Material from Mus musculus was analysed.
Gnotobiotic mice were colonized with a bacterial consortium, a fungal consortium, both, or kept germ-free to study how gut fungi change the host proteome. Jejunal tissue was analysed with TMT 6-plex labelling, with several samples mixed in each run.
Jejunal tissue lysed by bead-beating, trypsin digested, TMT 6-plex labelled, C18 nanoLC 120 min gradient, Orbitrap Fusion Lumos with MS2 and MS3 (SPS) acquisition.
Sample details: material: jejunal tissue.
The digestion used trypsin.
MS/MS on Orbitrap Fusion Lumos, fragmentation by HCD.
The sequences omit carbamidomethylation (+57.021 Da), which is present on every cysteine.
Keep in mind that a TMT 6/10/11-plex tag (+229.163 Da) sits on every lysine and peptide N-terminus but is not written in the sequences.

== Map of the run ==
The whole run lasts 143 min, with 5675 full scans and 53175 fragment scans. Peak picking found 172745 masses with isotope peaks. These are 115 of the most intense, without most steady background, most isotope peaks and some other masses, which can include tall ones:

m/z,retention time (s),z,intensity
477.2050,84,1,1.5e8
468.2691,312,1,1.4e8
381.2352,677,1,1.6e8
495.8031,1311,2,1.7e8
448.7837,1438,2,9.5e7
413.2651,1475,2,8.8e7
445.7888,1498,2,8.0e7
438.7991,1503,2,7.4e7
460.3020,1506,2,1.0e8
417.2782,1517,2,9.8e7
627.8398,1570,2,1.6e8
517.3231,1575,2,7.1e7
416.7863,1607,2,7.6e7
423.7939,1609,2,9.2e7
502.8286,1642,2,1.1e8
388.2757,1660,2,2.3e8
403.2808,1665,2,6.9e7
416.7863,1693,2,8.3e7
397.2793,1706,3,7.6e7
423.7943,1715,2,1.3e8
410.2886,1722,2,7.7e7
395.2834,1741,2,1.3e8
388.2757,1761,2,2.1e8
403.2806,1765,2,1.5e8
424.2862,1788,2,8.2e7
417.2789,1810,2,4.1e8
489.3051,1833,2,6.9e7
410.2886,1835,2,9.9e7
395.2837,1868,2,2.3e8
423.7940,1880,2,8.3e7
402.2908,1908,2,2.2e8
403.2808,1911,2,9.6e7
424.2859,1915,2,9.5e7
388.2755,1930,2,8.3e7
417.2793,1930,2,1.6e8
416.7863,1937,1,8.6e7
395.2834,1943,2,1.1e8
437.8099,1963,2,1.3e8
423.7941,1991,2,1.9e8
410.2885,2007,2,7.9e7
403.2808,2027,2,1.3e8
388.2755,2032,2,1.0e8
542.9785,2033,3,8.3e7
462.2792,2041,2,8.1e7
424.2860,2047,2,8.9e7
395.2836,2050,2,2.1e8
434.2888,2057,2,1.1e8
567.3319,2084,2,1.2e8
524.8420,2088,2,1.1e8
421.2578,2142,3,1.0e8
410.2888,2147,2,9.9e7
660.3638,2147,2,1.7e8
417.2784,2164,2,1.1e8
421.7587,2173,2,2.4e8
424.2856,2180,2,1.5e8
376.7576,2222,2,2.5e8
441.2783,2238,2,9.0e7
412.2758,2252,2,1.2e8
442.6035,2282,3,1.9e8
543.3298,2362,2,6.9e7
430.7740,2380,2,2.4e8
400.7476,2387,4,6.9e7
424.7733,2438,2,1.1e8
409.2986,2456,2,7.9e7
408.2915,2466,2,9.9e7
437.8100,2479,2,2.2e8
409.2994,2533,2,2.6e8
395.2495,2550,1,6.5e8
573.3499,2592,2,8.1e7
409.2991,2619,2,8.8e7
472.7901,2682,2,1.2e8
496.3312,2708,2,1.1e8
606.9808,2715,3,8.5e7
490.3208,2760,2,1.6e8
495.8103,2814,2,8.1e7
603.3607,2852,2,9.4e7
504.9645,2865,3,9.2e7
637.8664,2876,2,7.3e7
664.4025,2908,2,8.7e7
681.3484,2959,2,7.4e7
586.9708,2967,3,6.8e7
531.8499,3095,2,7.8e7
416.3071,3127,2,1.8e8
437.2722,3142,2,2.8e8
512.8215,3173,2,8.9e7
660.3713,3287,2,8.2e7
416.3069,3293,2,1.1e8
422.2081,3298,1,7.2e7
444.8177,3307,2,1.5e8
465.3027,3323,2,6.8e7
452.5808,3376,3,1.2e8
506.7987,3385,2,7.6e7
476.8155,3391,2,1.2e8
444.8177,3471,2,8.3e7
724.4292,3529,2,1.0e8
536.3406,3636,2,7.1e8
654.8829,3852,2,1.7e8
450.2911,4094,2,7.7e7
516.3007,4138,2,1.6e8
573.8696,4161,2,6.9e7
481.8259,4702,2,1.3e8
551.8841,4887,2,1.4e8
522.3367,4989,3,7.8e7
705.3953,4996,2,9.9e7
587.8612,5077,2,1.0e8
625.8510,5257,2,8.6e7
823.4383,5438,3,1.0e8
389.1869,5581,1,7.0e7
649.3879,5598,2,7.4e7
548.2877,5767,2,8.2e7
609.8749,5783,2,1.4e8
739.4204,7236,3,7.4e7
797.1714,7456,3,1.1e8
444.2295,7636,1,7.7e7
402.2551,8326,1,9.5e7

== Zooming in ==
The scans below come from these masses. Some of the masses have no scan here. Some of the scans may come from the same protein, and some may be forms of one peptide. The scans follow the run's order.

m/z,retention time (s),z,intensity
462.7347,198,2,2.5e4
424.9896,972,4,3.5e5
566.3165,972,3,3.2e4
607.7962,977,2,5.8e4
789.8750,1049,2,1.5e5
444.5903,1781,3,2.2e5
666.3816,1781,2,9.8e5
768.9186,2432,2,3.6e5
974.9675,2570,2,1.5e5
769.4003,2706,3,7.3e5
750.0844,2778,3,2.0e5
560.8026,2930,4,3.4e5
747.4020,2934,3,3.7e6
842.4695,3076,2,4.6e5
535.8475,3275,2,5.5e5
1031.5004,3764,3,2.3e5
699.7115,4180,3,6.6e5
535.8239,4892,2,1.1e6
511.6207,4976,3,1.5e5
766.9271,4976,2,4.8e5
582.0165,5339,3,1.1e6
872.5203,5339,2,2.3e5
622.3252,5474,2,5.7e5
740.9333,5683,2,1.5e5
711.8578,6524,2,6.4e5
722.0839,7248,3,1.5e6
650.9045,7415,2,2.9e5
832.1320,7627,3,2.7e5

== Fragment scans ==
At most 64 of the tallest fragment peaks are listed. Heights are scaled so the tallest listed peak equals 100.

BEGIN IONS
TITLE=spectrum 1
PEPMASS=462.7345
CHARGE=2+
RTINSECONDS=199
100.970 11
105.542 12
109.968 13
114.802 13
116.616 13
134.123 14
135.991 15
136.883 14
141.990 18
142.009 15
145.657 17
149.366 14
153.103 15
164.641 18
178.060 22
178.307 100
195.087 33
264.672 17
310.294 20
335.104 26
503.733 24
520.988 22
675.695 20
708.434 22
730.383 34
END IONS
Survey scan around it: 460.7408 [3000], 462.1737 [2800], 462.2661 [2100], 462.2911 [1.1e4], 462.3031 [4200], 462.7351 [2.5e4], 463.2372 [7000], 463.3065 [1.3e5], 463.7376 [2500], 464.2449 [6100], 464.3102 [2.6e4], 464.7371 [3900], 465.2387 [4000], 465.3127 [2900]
Assignments: none
Proposed peptide: none found

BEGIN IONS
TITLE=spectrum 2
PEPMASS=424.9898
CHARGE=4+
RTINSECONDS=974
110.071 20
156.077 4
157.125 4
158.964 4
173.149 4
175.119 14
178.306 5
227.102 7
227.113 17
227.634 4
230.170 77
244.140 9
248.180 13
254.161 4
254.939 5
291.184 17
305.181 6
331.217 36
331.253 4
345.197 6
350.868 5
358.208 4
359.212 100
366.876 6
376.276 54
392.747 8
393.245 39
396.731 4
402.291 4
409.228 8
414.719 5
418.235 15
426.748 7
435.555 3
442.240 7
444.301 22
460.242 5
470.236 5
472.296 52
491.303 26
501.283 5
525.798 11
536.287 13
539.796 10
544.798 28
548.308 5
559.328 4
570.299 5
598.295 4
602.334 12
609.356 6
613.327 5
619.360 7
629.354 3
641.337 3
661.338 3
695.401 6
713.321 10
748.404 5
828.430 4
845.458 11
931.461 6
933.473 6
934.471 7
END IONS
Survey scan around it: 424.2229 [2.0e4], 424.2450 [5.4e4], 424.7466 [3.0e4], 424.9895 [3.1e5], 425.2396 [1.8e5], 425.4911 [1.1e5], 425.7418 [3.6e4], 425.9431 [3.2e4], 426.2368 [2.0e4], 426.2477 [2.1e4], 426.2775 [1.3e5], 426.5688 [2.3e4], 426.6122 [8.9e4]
Assignments: 110.071 = Imm-H; 227.102 = int(PE); 230.170 = cleaved tag; 244.140 = int(SR); 254.161 = int(RP); 305.181 = b3 2+; 331.217 = a1; 359.212 = b1; 376.276 = y1; 414.719 = y5-NH3 2+; 418.235 = b5-NH3 2+; 426.748 = b5 2+; 444.301 = a2; 470.236 = int(SRPE); 472.296 = b2; 491.303 = y2; 501.283 = y6 2+; 536.287 = y7-NH3 2+; 539.796 = b7 2+; 544.798 = y7 2+; 602.334 = y3-NH3; 609.356 = b3; 613.327 = y8 2+; 619.360 = y3; 661.338 = b9 2+; 748.404 = y4; 828.430 = y5-NH3; 845.458 = y5
Proposed peptide: ELHSRPEQDK
Posterior probability: 99%
Protein: Dynactin subunit 2 (Dctn2, Q99KJ8)

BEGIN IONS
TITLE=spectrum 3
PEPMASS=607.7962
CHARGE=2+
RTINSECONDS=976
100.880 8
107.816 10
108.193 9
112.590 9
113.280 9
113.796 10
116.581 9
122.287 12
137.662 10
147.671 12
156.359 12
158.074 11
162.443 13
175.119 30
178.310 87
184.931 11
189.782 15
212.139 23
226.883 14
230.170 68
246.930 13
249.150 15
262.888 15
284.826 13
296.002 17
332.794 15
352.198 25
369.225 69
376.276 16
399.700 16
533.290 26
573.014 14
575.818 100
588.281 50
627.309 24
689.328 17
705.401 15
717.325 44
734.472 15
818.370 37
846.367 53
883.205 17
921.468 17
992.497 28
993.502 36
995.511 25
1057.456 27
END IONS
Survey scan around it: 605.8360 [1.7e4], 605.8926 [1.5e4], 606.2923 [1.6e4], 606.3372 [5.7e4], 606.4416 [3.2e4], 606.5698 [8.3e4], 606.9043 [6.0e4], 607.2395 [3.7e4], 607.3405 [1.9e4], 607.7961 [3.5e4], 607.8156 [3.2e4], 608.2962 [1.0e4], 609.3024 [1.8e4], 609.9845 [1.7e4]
Assignments: 175.119 = y1; 230.170 = cleaved tag; 352.198 = y3-NH3; 369.225 = y3; 588.281 = b4; 627.309 = y5; 689.328 = a5; 717.325 = b5; 818.370 = a6; 846.367 = b6
Proposed peptide: GGEDEEPPR
Posterior probability: 90%
Protein: Pseudouridylate synthase 1 homolog (Pus1, Q9WU56)

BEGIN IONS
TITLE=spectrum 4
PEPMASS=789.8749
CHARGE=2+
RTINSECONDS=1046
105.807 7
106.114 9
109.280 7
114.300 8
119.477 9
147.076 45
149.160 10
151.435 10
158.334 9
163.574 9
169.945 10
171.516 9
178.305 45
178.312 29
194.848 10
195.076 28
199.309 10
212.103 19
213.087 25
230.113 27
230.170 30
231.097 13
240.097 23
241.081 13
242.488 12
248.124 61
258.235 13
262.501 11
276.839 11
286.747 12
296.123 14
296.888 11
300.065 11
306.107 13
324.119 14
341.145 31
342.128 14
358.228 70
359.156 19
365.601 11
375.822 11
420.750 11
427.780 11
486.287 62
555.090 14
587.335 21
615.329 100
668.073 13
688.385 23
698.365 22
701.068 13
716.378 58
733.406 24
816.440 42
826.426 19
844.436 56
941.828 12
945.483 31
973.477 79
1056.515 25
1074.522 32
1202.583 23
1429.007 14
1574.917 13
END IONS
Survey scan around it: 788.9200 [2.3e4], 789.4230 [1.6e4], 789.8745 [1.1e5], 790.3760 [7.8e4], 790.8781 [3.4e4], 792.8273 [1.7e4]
Assignments: 147.076 = y1; 230.113 = y2-H2O; 230.170 = cleaved tag; 231.097 = y2-NH3; 248.124 = y2; 358.228 = b1; 359.156 = y3-H2O; 486.287 = b2; 587.335 = a3; 615.329 = b3; 688.385 = a4; 698.365 = b4-H2O; 716.378 = b4; 816.440 = a5; 826.426 = b5-H2O; 844.436 = b5; 945.483 = a6; 973.477 = b6; 1056.515 = b7-H2O; 1074.522 = b7; 1202.583 = b8
Proposed peptide: QQETQETQETQ
Posterior probability: 99%
Protein: Interferon alpha-inducible protein 27-like protein 2B (Ifi27l2b, Q8VC49)

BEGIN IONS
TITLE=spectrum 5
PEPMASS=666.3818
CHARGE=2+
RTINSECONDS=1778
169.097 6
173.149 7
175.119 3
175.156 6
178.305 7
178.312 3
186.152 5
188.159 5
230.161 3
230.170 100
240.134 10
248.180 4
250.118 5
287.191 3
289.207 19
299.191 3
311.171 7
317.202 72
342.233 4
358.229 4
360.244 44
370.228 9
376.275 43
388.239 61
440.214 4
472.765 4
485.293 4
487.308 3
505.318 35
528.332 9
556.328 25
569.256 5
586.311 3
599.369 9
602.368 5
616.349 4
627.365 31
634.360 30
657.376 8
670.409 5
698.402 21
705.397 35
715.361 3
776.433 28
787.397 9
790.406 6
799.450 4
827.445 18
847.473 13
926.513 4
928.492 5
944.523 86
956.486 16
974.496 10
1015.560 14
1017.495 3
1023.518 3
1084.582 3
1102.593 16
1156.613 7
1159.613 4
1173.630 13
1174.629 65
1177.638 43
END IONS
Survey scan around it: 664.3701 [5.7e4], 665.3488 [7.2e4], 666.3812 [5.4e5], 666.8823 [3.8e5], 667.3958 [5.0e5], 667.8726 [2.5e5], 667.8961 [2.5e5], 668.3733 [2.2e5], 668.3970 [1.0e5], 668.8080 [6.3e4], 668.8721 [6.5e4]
Assignments: 169.097 = int(AP); 230.170 = cleaved tag; 240.134 = int(APA); 289.207 = a1; 311.171 = int(APAA); 317.202 = b1; 360.244 = a2; 370.228 = b2-H2O; 376.275 = y1; 388.239 = b2; 440.214 = int(PAAAE); 472.765 = y7 2+; 485.293 = b3; 487.308 = y2-H2O; 505.318 = y2; 528.332 = a4; 556.328 = b4; 569.256 = int(PAAAEE); 599.369 = a5; 616.349 = y3-H2O; 627.365 = b5; 634.360 = y3; 657.376 = p-H2O 2+; 670.409 = a6; 698.402 = b6; 705.397 = y4; 776.433 = y5; 799.450 = a7; 827.445 = b7; 847.473 = y6; 926.513 = y7-H2O; 928.492 = a8; 944.523 = y7; 956.486 = b8; 1015.560 = y8
Proposed peptide: SAPAAAEEK
Posterior probability: 99%
Protein: Large ribosomal subunit protein P2 (Rplp2, P99027)

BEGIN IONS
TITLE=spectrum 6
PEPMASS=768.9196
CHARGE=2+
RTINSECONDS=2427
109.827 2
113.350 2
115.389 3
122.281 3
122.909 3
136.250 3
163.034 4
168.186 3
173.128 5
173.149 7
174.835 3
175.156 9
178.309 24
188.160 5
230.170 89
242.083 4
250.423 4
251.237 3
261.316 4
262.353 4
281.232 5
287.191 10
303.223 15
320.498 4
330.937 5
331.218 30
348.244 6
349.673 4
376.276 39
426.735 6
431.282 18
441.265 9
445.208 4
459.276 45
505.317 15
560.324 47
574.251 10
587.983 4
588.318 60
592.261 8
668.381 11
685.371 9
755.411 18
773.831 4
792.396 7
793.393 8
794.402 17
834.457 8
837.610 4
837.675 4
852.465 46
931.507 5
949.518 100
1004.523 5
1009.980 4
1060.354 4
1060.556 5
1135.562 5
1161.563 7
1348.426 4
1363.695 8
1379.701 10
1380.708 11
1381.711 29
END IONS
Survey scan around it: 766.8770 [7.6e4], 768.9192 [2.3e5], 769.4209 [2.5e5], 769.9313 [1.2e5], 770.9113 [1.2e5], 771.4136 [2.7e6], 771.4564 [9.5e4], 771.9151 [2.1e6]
Assignments: 230.170 = cleaved tag; 303.223 = a1; 331.218 = b1; 376.276 = y1; 426.735 = y5 2+; 431.282 = a2; 441.265 = b2-H2O; 445.208 = int(PPSY); 459.276 = b2; 505.317 = y2; 560.324 = a3; 574.251 = int(PPSYE); 588.318 = b3; 668.381 = y3; 685.371 = b4; 755.411 = y4; 834.457 = y5-H2O; 852.465 = y5; 931.507 = y6-H2O; 949.518 = y6; 1060.556 = y7-H2O; 1161.563 = b8
Proposed peptide: TQEPPSYEK
Posterior probability: 99%
Protein: Interferon alpha-inducible protein 27-like protein 2B (Ifi27l2b, Q8VC49)

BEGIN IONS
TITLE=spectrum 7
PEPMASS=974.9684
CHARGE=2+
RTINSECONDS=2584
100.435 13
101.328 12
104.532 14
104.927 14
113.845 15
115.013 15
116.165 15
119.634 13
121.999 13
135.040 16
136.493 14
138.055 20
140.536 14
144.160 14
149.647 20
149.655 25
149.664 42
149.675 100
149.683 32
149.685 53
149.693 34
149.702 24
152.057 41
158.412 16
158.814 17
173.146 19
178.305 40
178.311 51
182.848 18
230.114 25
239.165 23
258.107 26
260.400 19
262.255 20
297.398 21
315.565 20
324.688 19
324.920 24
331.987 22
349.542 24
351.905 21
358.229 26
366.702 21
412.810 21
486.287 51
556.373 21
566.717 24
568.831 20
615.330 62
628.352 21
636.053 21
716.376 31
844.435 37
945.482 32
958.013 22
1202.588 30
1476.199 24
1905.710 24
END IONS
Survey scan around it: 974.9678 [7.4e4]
Against scan 4, the neutral mass is about 370.19 Da heavier. Recurring here: that scan's b1, b2, b3, b4, b5 and b8.
Assignments: 358.229 = b1; 486.287 = b2; 615.330 = b3; 716.376 = b4; 844.435 = b5; 1202.588 = b8
Proposed peptide: QQETQETQETQELQ
Posterior probability: 50%
Other candidates: anything else (50%)
Protein: Interferon alpha-inducible protein 27-like protein 2B (Ifi27l2b, Q8VC49), if the peptide is right

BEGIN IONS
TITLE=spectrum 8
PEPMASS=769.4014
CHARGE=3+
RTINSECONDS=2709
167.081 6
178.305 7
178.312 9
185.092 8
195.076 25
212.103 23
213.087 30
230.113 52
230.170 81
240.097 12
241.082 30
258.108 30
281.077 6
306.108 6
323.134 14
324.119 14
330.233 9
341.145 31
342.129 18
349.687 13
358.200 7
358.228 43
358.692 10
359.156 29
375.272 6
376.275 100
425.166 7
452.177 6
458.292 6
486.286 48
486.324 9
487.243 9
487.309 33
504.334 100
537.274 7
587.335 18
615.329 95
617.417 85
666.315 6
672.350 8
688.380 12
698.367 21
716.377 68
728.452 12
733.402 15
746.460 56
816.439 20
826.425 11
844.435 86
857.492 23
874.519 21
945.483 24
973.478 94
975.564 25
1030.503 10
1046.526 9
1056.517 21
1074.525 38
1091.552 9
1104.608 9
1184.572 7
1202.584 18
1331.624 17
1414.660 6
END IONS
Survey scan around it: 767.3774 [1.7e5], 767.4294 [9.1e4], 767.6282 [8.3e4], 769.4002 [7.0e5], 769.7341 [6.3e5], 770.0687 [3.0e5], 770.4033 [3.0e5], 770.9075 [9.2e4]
Relative to scan 4, this peptide measures about 727.45 Da heavier. Shared peaks include scan 4's b1, b2, b3, b4, b5, b6, b7 and b8. Moved by the same mass: scan 4's y1 to 874.519 (y5 here), y2 to 975.564 (y6 here).
Assignments: 212.103 = int(TQ-H2O); 230.113 = int(TQ); 230.170 = cleaved tag; 240.097 = int(QE-H2O); 258.108 = int(QE); 330.233 = a1; 341.145 = int(QET-H2O); 358.228 = b1; 359.156 = int(QET); 376.275 = y1; 458.292 = a2; 486.286 = b2; 486.324 = y2-H2O; 487.309 = y2-NH3; 504.334 = y2; 587.335 = a3; 615.329 = b3; 617.417 = y3; 688.380 = a4; 698.367 = b4-H2O; 716.377 = b4; 728.452 = y4-H2O; 746.460 = y4; 816.439 = a5; 826.425 = b5-H2O; 844.435 = b5; 857.492 = y5-NH3; 874.519 = y5; 945.483 = a6; 973.478 = b6; 975.564 = y6; 1046.526 = a7; 1056.517 = b7-H2O; 1074.525 = b7; 1104.608 = y7; 1184.572 = b8-H2O; 1202.584 = b8; 1331.624 = b9; 1414.660 = b10-H2O
Proposed peptide: QQETQETQETQELQK
Posterior probability: 99%
Protein: Interferon alpha-inducible protein 27-like protein 2B (Ifi27l2b, Q8VC49)

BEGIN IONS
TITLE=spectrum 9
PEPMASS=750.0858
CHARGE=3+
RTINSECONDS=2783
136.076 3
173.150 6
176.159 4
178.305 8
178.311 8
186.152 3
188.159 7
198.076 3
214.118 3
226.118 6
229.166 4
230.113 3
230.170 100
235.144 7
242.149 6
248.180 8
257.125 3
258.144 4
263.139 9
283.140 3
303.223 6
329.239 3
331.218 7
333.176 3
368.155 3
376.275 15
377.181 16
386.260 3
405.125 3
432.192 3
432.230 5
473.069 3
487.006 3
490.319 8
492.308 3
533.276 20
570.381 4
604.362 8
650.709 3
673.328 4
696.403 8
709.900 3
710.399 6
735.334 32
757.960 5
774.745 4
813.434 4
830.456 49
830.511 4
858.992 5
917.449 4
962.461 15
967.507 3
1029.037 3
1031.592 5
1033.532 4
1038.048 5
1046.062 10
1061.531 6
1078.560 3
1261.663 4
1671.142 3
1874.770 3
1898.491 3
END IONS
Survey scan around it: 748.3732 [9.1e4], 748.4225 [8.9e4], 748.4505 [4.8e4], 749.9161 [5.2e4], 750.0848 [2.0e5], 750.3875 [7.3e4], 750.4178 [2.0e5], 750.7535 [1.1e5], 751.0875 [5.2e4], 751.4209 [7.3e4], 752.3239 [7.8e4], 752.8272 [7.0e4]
Assignments: 230.170 = cleaved tag; 303.223 = a1; 331.218 = b1; 376.275 = y1; 405.125 = int(SDSD); 490.319 = y2; 533.276 = b3; 604.362 = y3; 709.900 = b9 2+; 735.334 = b5; 813.434 = y5-NH3; 830.456 = y5; 962.461 = b7; 1033.532 = a8; 1061.531 = b8
Proposed peptide: TSDSDINVKPENNK
Posterior probability: 99%
Protein: Adhesion G-protein coupled receptor G7 (Adgrg7, Q8BM96)

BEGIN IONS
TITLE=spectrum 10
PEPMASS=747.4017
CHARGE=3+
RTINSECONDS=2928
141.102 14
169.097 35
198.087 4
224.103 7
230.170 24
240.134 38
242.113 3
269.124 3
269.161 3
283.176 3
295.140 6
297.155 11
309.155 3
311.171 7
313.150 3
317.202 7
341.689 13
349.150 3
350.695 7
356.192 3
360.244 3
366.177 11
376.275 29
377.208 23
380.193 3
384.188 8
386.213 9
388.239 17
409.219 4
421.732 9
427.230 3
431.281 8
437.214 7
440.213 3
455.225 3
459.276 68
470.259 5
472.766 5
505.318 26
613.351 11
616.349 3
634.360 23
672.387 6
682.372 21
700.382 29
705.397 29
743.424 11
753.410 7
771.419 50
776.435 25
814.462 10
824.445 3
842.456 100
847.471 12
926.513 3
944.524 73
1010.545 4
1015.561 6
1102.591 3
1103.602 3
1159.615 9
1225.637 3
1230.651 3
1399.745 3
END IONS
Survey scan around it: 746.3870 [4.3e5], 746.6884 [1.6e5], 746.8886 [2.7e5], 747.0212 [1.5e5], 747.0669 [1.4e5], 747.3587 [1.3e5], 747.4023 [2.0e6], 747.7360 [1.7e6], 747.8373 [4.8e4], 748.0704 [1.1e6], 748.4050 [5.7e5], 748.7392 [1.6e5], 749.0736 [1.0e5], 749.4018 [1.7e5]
Relative to scan 5, this peptide measures about 908.43 Da heavier. Shared peaks include that scan's y2, y3, y4, y5, y6, y7, y7 2+ and y8.
Assignments: 141.102 = int(AP-CO); 169.097 = int(AP); 224.103 = int(PGS-H2O); 230.170 = cleaved tag; 240.134 = int(AAP); 242.113 = int(PGS); 297.155 = int(AAPG); 311.171 = int(AAPA); 313.150 = int(APGS); 317.202 = b1; 360.244 = a2; 376.275 = y1; 384.188 = int(PGSAA); 388.239 = b2; 431.281 = a3; 440.213 = int(PAAAE); 455.225 = int(PAAGSA); 459.276 = b3; 472.766 = y7 2+; 505.318 = y2; 613.351 = b5; 616.349 = y3-H2O; 634.360 = y3; 672.387 = a6; 682.372 = b6-H2O; 700.382 = b6; 705.397 = y4; 743.424 = a7; 753.410 = b7-H2O; 771.419 = b7; 776.435 = y5; 814.462 = a8; 824.445 = b8-H2O; 842.456 = b8; 847.471 = y6; 926.513 = y7-H2O; 944.524 = y7; 1010.545 = b10; 1015.561 = y8; 1102.591 = y9; 1103.602 = y9 iso1; 1159.615 = y10; 1225.637 = b13; 1230.651 = y11
Proposed peptide: SAAPGSAAPAAGSAPAAAEEK
Posterior probability: 99%
Protein: Large ribosomal subunit protein P2 (Rplp2, P99027)

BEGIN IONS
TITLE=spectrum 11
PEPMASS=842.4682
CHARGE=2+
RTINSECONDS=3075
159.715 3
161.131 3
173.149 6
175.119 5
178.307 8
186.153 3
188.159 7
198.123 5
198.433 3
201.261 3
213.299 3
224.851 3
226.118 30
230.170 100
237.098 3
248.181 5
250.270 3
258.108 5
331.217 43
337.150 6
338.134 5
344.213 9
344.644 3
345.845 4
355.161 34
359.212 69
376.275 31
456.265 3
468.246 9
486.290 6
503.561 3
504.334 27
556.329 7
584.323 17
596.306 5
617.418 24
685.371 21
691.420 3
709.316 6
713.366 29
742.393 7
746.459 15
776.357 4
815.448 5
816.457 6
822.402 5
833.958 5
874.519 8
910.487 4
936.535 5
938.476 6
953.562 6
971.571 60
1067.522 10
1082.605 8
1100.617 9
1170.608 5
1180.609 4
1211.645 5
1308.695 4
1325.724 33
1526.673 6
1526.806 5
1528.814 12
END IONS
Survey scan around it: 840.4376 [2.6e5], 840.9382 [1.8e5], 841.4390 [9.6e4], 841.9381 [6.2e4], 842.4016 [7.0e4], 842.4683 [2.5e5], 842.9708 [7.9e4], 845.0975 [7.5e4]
Assignments: 198.123 = int(PQ-CO); 226.118 = int(PQ); 230.170 = cleaved tag; 258.108 = int(QE); 331.217 = a1; 337.150 = int(PQE-H2O); 355.161 = int(PQE); 359.212 = b1; 376.275 = y1; 456.265 = b2; 468.246 = int(PQEL); 486.290 = y6 2+; 504.334 = y2; 556.329 = a3; 584.323 = b3; 596.306 = int(PQELQ); 617.418 = y3; 685.371 = a4; 709.316 = int(PQEPQE); 713.366 = b4; 746.459 = y4; 833.958 = p-NH3 2+; 874.519 = y5; 910.487 = a6; 938.476 = b6; 953.562 = y6-H2O; 971.571 = y6; 1067.522 = b7; 1082.605 = y7-H2O; 1100.617 = y7; 1180.609 = b8; 1211.645 = y8-NH3; 1308.695 = y9-NH3; 1325.724 = y9
Proposed peptide: EPQEPQELQK
Posterior probability: 99%
Protein: Interferon alpha-inducible protein 27-like protein 2B (Ifi27l2b, Q8VC49)

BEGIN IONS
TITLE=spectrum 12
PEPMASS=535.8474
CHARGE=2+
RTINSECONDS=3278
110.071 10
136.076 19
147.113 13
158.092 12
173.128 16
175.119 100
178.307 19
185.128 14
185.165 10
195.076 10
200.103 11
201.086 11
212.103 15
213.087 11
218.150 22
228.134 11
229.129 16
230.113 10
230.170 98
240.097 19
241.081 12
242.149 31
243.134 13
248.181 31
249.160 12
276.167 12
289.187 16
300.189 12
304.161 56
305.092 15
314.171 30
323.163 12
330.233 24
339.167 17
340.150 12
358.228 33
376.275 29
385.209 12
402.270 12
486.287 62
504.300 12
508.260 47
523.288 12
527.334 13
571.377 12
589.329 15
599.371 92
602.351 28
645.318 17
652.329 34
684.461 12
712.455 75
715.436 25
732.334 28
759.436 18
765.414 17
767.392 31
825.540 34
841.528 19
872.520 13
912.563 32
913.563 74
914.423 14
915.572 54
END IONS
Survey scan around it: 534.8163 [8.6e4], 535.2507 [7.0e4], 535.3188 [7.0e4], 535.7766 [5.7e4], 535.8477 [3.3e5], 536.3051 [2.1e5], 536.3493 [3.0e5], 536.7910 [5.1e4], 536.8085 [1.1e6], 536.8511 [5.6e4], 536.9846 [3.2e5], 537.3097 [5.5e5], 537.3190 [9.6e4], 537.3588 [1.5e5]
Assignments: 158.092 = y1-NH3; 175.119 = y1; 229.129 = y2-NH3; 230.170 = cleaved tag; 330.233 = a1; 358.228 = b1; 486.287 = b2; 527.334 = p-NH3 2+; 571.377 = a3; 599.371 = b3; 684.461 = a4; 712.455 = b4; 825.540 = b5
Proposed peptide: QQLILAR
Posterior probability: 98%
Protein: 26S proteasome non-ATPase regulatory subunit 8 (Psmd8, Q9CX56)

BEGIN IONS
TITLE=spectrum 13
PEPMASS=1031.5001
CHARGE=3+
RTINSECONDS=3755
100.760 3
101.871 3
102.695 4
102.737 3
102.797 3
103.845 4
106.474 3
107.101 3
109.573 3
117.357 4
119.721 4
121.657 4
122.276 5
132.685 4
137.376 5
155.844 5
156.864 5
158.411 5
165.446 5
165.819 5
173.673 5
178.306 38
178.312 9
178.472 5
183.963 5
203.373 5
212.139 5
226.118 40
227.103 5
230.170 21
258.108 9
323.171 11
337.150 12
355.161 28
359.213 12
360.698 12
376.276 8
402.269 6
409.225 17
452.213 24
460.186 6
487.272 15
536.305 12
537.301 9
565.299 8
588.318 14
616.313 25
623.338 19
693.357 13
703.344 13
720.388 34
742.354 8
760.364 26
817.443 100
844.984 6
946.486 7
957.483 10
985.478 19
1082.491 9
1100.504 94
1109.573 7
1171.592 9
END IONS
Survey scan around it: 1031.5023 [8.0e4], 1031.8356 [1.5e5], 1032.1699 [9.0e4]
Assignments: 226.118 = int(PQ); 227.103 = int(EP); 230.170 = cleaved tag; 258.108 = int(QE); 323.171 = int(PPQ); 337.150 = int(PQE-H2O); 355.161 = int(PQE); 359.213 = b1; 360.698 = y4 2+; 376.276 = y1; 409.225 = y5 2+; 452.213 = int(PPQE); 487.272 = b2; 536.305 = y2; 565.299 = int(PPQEL); 588.318 = a3; 616.313 = b3; 623.338 = y3; 693.357 = int(PPQELQ); 703.344 = b4; 720.388 = y4; 742.354 = b5-H2O; 760.364 = b5; 817.443 = y5; 946.486 = y6; 957.483 = a7; 985.478 = b7; 1082.491 = b8-H2O; 1100.504 = b8; 1171.592 = y8
Proposed peptide: EQESGPQDPPQELQEPQEPPSCK
Posterior probability: 99%
Protein: Interferon alpha-inducible protein 27-like protein 2B (Ifi27l2b, Q8VC49)

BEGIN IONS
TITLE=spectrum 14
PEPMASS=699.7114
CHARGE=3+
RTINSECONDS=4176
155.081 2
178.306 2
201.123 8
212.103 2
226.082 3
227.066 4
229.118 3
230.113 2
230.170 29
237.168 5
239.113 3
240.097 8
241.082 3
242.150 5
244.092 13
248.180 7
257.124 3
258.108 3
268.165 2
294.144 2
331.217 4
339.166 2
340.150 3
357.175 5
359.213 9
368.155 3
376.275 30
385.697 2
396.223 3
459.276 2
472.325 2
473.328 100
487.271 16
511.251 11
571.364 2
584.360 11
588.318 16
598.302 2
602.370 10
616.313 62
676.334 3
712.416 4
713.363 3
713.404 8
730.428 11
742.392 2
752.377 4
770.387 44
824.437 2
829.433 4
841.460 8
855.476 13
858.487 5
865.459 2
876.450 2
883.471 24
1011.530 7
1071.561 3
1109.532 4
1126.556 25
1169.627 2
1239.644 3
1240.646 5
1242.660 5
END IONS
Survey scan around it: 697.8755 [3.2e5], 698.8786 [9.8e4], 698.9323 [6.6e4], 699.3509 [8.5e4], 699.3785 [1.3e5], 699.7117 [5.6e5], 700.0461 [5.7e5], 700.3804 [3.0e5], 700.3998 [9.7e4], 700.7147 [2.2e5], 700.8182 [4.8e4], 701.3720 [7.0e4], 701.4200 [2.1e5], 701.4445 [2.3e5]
Assignments: 155.081 = int(PG); 201.123 = int(DL-CO); 229.118 = int(DL); 230.113 = int(QE-CO); 230.170 = cleaved tag; 237.168 = y2 2+; 240.097 = int(QE-H2O); 242.150 = int(LQ); 244.092 = int(QD); 257.124 = int(QQ); 258.108 = int(QE); 268.165 = int(PGL); 331.217 = a1; 357.175 = int(LQD); 359.213 = b1; 376.275 = y1; 396.223 = int(PGLQ); 459.276 = a2; 473.328 = y2; 487.271 = b2; 511.251 = int(PGLQD); 584.360 = y3-H2O; 588.318 = a3; 598.302 = b3-H2O; 602.370 = y3; 616.313 = b3; 712.416 = y4-H2O; 713.363 = b4; 713.404 = y4-NH3; 730.428 = y4; 742.392 = a5; 752.377 = b5-H2O; 770.387 = b5; 841.460 = y5-NH3; 855.476 = a6; 858.487 = y5; 865.459 = b6-H2O; 883.471 = b6; 1011.530 = b7; 1109.532 = b8-NH3; 1126.556 = b8; 1239.644 = b9; 1240.646 = b9 iso1
Proposed peptide: EQEPGLQDLQQEPK
Posterior probability: 99%
Protein: Interferon alpha-inducible protein 27-like protein 2B (Ifi27l2b, Q8VC49)

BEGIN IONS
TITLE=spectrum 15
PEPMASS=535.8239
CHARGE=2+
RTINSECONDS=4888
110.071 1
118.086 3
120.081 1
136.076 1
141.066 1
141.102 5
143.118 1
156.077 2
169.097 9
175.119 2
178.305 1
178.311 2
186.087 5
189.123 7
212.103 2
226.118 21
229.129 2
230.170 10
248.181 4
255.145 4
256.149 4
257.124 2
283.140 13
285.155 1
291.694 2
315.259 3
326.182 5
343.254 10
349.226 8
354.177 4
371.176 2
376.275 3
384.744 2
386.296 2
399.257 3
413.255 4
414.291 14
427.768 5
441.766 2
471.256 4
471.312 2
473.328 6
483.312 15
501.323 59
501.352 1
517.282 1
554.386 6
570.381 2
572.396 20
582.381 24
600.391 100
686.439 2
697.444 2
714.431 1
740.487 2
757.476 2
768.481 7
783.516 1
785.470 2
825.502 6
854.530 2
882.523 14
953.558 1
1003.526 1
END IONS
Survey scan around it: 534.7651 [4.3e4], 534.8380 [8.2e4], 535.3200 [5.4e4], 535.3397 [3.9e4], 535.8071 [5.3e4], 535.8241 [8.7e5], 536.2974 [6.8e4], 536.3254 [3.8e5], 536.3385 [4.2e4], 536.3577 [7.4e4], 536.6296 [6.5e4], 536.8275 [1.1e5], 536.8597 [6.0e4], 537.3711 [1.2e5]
Assignments: 118.086 = y1; 141.102 = int(PA-CO); 169.097 = int(PA); 186.087 = int(AGG); 189.123 = y2; 226.118 = int(PAG); 230.170 = cleaved tag; 257.124 = int(AGGA); 283.140 = int(PAGG); 285.155 = y4-H2O; 315.259 = a1; 343.254 = b1; 354.177 = int(PAGGA); 386.296 = a2; 414.291 = b2; 471.256 = y6; 473.328 = a3; 483.312 = b3-H2O; 501.323 = b3; 572.396 = a4; 582.381 = b4-H2O; 600.391 = b4; 697.444 = b5; 740.487 = a6; 768.481 = b6; 825.502 = b7; 854.530 = a8; 882.523 = b8; 953.558 = b9
Proposed peptide: LASVPAGGAV
Posterior probability: 99%
Protein: Large ribosomal subunit protein P2 (Rplp2, P99027)

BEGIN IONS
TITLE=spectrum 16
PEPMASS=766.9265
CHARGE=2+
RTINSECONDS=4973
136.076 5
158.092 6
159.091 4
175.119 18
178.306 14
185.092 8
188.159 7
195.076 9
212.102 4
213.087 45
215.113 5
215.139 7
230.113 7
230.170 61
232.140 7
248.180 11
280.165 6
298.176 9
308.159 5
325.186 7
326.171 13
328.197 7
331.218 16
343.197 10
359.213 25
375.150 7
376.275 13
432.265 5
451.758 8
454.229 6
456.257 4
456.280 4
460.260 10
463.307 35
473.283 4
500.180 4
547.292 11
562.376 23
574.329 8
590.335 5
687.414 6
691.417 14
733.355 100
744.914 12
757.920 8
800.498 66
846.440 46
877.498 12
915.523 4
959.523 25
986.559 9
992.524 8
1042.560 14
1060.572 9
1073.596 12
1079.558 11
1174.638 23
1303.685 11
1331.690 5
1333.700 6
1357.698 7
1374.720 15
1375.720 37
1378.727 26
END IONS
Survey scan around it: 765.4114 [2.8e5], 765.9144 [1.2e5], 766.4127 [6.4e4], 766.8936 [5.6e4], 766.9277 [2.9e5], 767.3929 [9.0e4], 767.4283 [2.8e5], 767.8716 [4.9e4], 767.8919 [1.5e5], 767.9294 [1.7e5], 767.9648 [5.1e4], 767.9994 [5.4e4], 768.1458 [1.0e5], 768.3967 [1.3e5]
Assignments: 158.092 = y1-NH3; 175.119 = y1; 212.102 = int(TQ-H2O); 215.113 = y2-NH3; 215.139 = int(LT); 230.113 = int(TQ); 230.170 = cleaved tag; 232.140 = y2; 325.186 = int(LTQ-H2O); 328.197 = y3-NH3; 331.218 = a1; 343.197 = int(LTQ); 359.213 = b1; 375.150 = int(TSAD); 432.265 = a2; 456.257 = y4-NH3; 456.280 = int(ILTQ); 460.260 = b2; 473.283 = y4; 547.292 = b3; 574.329 = y5; 687.414 = y6; 733.355 = b5; 757.920 = p-H2O 2+; 800.498 = y7; 846.440 = b6; 915.523 = y8; 959.523 = b7; 986.559 = y9; 1042.560 = b8-H2O; 1060.572 = b8; 1073.596 = y10; 1174.638 = y11
Proposed peptide: ETSADILTQIGR
Posterior probability: 99%
Protein: Voltage-gated monoatomic cation channel TMEM109 (Tmem109, Q3UBX0)

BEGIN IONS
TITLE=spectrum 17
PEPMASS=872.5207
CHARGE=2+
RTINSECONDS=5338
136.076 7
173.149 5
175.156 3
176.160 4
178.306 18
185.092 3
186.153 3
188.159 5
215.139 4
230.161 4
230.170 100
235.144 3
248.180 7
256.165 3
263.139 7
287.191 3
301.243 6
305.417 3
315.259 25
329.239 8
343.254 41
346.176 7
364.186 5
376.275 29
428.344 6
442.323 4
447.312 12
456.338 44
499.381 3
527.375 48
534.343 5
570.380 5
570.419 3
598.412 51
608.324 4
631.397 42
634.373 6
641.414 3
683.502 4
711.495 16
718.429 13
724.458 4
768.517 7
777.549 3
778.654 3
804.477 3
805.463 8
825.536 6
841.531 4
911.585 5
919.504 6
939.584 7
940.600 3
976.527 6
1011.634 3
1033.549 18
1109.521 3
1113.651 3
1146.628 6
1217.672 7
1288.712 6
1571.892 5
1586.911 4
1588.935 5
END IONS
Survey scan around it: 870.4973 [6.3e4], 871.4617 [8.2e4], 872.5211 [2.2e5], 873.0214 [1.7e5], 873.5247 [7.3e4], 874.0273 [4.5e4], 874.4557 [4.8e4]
Assignments: 185.092 = int(SP); 230.170 = cleaved tag; 256.165 = int(LAA); 315.259 = a1; 343.254 = b1; 376.275 = y1; 428.344 = a2; 447.312 = y2; 456.338 = b2; 499.381 = a3; 527.375 = b3; 534.343 = y3; 570.419 = a4; 598.412 = b4; 631.397 = y4; 683.502 = a5; 711.495 = b5; 718.429 = y5; 768.517 = b6; 805.463 = y6; 825.536 = b7; 911.585 = a8; 919.504 = y7; 939.584 = b8; 976.527 = y8; 1033.549 = y9; 1113.651 = b10; 1146.628 = y10; 1217.672 = y11; 1288.712 = y12
Proposed peptide: LLAALGGNSSPSAK
Posterior probability: 99%
Protein: Large ribosomal subunit protein P2 (Rplp2, P99027)

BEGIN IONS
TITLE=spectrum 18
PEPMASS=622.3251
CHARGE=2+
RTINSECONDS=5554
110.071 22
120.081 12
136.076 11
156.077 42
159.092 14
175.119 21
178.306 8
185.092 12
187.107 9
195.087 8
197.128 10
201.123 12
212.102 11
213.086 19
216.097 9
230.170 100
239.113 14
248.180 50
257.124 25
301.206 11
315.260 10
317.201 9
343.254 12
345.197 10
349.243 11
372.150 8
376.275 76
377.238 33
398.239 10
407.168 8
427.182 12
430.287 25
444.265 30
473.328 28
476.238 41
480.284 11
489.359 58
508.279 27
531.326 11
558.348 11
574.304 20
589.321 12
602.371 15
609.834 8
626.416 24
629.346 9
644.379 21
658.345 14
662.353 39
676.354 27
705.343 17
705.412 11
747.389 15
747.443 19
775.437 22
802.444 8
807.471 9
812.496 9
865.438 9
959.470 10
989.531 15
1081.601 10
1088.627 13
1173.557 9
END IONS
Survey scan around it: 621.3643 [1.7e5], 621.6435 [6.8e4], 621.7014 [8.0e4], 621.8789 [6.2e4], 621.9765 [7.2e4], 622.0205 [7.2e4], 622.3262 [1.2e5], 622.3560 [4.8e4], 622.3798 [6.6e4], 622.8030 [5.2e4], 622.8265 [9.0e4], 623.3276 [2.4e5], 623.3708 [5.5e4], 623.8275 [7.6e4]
Assignments: none
Proposed peptide: unidentified

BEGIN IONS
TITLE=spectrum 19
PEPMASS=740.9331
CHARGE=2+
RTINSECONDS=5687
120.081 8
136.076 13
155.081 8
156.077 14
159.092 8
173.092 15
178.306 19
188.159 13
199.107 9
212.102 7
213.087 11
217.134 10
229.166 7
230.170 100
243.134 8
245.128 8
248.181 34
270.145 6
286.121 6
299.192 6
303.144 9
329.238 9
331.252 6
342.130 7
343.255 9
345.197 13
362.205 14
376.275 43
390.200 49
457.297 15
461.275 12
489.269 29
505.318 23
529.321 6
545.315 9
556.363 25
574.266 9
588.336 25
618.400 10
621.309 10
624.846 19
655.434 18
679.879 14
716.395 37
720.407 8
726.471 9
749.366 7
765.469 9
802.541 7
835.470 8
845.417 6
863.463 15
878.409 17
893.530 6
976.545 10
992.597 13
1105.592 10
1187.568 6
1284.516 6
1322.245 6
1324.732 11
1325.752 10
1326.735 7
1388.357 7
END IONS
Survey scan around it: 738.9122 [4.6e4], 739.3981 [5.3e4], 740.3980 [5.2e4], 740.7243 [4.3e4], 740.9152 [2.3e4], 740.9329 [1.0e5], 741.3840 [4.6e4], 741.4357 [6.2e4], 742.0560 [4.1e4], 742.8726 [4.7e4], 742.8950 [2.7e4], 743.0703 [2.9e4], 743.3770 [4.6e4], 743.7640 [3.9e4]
Assignments: 120.081 = Imm-F; 230.170 = cleaved tag; 362.205 = a1; 376.275 = y1; 390.200 = b1; 461.275 = a2; 489.269 = b2; 505.318 = y2; 588.336 = b3; 618.400 = y3; 716.395 = b4; 765.469 = y4; 835.470 = a5; 863.463 = b5; 893.530 = y5; 976.545 = b6; 992.597 = y6; 1105.592 = b7
Proposed peptide: CVVQFLEK
Posterior probability: 99%
Protein: Serine/threonine-protein phosphatase 2A 56 kDa regulatory subunit (Ppp2r5d, Q7TNL5) (or a close relative)

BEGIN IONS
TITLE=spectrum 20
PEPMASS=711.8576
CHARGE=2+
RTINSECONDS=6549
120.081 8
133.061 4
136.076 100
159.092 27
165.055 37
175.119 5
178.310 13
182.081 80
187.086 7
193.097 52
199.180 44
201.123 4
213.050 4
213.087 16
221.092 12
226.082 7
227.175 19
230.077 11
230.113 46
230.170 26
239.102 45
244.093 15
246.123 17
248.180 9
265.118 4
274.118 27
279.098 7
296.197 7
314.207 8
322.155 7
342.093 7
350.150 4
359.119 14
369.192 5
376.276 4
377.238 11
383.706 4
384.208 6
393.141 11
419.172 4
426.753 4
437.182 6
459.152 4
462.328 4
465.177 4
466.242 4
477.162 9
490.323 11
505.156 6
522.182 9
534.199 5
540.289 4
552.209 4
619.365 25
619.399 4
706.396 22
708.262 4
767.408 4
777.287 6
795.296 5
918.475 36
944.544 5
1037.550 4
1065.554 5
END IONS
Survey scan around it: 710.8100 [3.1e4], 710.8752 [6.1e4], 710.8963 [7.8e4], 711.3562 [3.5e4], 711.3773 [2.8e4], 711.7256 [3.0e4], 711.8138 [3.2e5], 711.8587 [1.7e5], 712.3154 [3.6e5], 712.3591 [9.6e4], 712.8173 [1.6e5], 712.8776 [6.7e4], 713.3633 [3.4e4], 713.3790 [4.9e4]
Assignments: 120.081 = Imm-F; 133.061 = y1; 213.087 = y2-NH3; 230.113 = y2; 230.170 = cleaved tag; 377.238 = b1; 462.328 = a2; 490.323 = b2; 619.365 = b3; 706.396 = b4; 918.475 = b6; 1037.550 = a7; 1065.554 = b7
Proposed peptide: FLESPDFQPN
Posterior probability: 99%
Protein: Serine/threonine-protein phosphatase 2A 56 kDa regulatory subunit (Ppp2r5d, Q7TNL5)

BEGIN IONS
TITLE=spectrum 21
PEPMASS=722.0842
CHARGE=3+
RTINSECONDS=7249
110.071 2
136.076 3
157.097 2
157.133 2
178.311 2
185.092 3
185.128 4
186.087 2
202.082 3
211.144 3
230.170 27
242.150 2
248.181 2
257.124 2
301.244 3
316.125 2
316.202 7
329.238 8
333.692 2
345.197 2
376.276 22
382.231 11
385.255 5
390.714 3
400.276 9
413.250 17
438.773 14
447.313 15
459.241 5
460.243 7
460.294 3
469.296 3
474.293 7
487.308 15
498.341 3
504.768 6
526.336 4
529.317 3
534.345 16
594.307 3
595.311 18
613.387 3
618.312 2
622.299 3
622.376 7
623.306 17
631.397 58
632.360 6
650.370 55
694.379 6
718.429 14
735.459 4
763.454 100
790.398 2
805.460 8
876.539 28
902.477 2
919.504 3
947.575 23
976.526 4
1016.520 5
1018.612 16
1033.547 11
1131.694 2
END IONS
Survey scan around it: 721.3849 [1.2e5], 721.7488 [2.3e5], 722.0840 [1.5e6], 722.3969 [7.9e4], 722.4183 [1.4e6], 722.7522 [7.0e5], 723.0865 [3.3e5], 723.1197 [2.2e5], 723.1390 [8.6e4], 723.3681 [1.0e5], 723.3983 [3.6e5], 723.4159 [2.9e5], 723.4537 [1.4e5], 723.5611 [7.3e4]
Compared with scan 17, the neutral mass is about 420.20 Da heavier. Recurring here: scan 17's y2, y3, y4, y5, y6, y7, y8 and y9. Shifted by that mass: that scan's b1 to 763.454 (b5 here), b2 to 876.539 (b6 here), b3 to 947.575 (b7 here), b4 to 1018.612 (b8 here), b5 to 1131.694 (b9 here).
Assignments: 136.076 = Imm-Y; 157.097 = int(SP-CO); 157.133 = int(LA-CO); 185.092 = int(SP); 185.128 = int(LA); 202.082 = int(NS); 230.170 = cleaved tag; 242.150 = int(ALG); 301.244 = a1; 316.125 = int(GGNS); 316.202 = y4 2+; 329.238 = b1; 376.276 = y1; 400.276 = b2; 447.313 = y2; 469.296 = b3-H2O; 487.308 = b3; 534.345 = y3; 613.387 = y4-H2O; 622.376 = a4; 631.397 = y4; 632.360 = b4-H2O; 650.370 = b4; 718.429 = y5; 735.459 = a5; 763.454 = b5; 805.460 = y6; 876.539 = b6; 902.477 = y7-NH3; 919.504 = y7; 947.575 = b7; 976.526 = y8; 1016.520 = y9-NH3; 1018.612 = b8; 1033.547 = y9; 1131.694 = b9
Proposed peptide: VASYLLAALGGNSSPSAK
Posterior probability: 99%
Protein: Large ribosomal subunit protein P2 (Rplp2, P99027)

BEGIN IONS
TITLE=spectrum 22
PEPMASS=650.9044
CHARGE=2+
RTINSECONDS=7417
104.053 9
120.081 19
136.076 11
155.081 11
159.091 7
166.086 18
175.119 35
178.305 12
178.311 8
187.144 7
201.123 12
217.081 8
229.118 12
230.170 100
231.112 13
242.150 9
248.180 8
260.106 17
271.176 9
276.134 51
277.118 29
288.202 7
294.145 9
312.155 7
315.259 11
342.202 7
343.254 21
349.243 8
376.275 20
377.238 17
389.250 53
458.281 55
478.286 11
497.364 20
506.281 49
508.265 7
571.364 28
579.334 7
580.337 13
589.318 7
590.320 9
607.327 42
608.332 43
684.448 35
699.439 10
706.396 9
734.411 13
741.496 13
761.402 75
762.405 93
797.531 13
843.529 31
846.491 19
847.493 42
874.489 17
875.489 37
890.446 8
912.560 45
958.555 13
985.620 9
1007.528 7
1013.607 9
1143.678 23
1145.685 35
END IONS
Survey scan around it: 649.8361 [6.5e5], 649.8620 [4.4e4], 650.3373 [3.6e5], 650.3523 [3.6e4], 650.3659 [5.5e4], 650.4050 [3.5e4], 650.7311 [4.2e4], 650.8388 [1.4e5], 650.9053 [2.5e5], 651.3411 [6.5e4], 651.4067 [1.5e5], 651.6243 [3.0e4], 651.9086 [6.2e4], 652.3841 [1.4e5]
Assignments: 175.119 = y1; 230.170 = cleaved tag; 271.176 = y2-NH3; 288.202 = y2; 315.259 = a1; 342.202 = int(DIL); 343.254 = b1; 389.250 = y3; 458.281 = b2; 571.364 = b3; 684.448 = b4; 797.531 = b5; 843.529 = y7; 912.560 = b6; 958.555 = y8; 1013.607 = b7
Proposed peptide: IDILLDTIR
Posterior probability: 99%
Protein: 26S proteasome non-ATPase regulatory subunit 8 (Psmd8, Q9CX56)

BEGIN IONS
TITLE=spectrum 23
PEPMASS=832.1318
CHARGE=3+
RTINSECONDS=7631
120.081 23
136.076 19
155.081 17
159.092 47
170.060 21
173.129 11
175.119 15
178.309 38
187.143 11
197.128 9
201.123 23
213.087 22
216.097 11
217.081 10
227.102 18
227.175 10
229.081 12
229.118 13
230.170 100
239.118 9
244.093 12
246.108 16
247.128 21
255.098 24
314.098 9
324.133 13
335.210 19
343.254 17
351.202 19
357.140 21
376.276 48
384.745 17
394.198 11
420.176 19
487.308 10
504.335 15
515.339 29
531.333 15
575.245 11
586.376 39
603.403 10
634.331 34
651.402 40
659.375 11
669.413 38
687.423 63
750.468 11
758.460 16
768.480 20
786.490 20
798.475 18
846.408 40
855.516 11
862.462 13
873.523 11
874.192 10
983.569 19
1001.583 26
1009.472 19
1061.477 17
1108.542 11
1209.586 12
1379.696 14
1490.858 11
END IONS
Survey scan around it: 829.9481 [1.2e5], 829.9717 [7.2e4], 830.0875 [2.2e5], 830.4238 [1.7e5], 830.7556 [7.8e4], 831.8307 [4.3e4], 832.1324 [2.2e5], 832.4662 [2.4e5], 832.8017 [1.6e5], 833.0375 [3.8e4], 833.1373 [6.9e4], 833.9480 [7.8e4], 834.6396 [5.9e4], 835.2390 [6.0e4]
Assignments: 120.081 = Imm-F; 230.170 = cleaved tag; 376.276 = y1; 487.308 = y2-NH3; 504.335 = y2; 515.339 = b3; 586.376 = b4; 651.402 = y3; 669.413 = b5-H2O; 687.423 = b5; 750.468 = y4; 768.480 = b6-H2O; 786.490 = b6; 855.516 = b7-H2O; 873.523 = b7; 983.569 = b8-H2O; 1001.583 = b8
Proposed peptide: TAIATVSQILDASEDVFQK
Posterior probability: 99%
Protein: Adhesion G-protein coupled receptor G7 (Adgrg7, Q8BM96)

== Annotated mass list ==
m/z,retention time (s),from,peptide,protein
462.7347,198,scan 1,not assigned,-
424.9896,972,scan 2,ELHSRPEQDK,Dctn2
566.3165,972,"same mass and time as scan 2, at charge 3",ELHSRPEQDK,Dctn2
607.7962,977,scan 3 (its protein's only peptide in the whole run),GGEDEEPPR,Pus1 (rests on one peptide)
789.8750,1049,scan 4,QQETQETQETQ,Ifi27l2b
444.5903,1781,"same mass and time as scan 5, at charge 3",SAPAAAEEK,Rplp2
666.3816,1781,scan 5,SAPAAAEEK,Rplp2
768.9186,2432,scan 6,TQEPPSYEK,Ifi27l2b
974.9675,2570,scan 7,QQETQETQETQELQ (uncertain),"Ifi27l2b, if the peptide is right"
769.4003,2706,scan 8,QQETQETQETQELQK,Ifi27l2b
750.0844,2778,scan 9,TSDSDINVKPENNK,Adgrg7
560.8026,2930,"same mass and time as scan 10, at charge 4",SAAPGSAAPAAGSAPAAAEEK,Rplp2
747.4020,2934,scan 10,SAAPGSAAPAAGSAPAAAEEK,Rplp2
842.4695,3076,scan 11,EPQEPQELQK,Ifi27l2b
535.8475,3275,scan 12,QQLILAR,Psmd8
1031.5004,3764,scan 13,EQESGPQDPPQELQEPQEPPSCK,Ifi27l2b
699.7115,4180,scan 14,EQEPGLQDLQQEPK,Ifi27l2b
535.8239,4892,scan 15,LASVPAGGAV,Rplp2
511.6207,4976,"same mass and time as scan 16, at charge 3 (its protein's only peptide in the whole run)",ETSADILTQIGR,Tmem109 (rests on one peptide)
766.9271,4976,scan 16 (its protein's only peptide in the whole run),ETSADILTQIGR,Tmem109 (rests on one peptide)
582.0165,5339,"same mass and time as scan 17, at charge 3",LLAALGGNSSPSAK,Rplp2
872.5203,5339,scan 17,LLAALGGNSSPSAK,Rplp2
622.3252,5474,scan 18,not assigned,-
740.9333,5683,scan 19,CVVQFLEK,Ppp2r5d (or a close relative)
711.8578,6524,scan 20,FLESPDFQPN,Ppp2r5d
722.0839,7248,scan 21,VASYLLAALGGNSSPSAK,Rplp2
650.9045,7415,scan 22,IDILLDTIR,Psmd8
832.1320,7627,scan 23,TAIATVSQILDASEDVFQK,Adgrg7

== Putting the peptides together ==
- Scans 4, 6, 8, 11, 13 and 14: 6 peptides of Interferon alpha-inducible protein 27-like protein 2B (Ifi27l2b, Q8VC49). These scans cover residues 99-121, 224-247 and 260-283 of its 283 residues. Scan 7 may belong here too.
- Scans 5, 10, 15, 17 and 21: 5 peptides of Large ribosomal subunit protein P2 (Rplp2, P99027). These scans cover residues 4-21, 62-71 and 74-94 of its 115 residues.
- Scans 9 and 23: 2 peptides of Adhesion G-protein coupled receptor G7 (Adgrg7, Q8BM96). These scans cover residues 202-220 and 495-508 of its 785 residues.
- Scans 12 and 22: 2 peptides of 26S proteasome non-ATPase regulatory subunit 8 (Psmd8, Q9CX56). These scans cover residues 142-148 and 263-271 of its 353 residues.
- Scans 19 and 20: 2 peptides of Serine/threonine-protein phosphatase 2A 56 kDa regulatory subunit (Ppp2r5d, Q7TNL5). These scans cover residues 213-222 and 339-346 of its 595 residues. 1 of the peptides could also come from a close relative.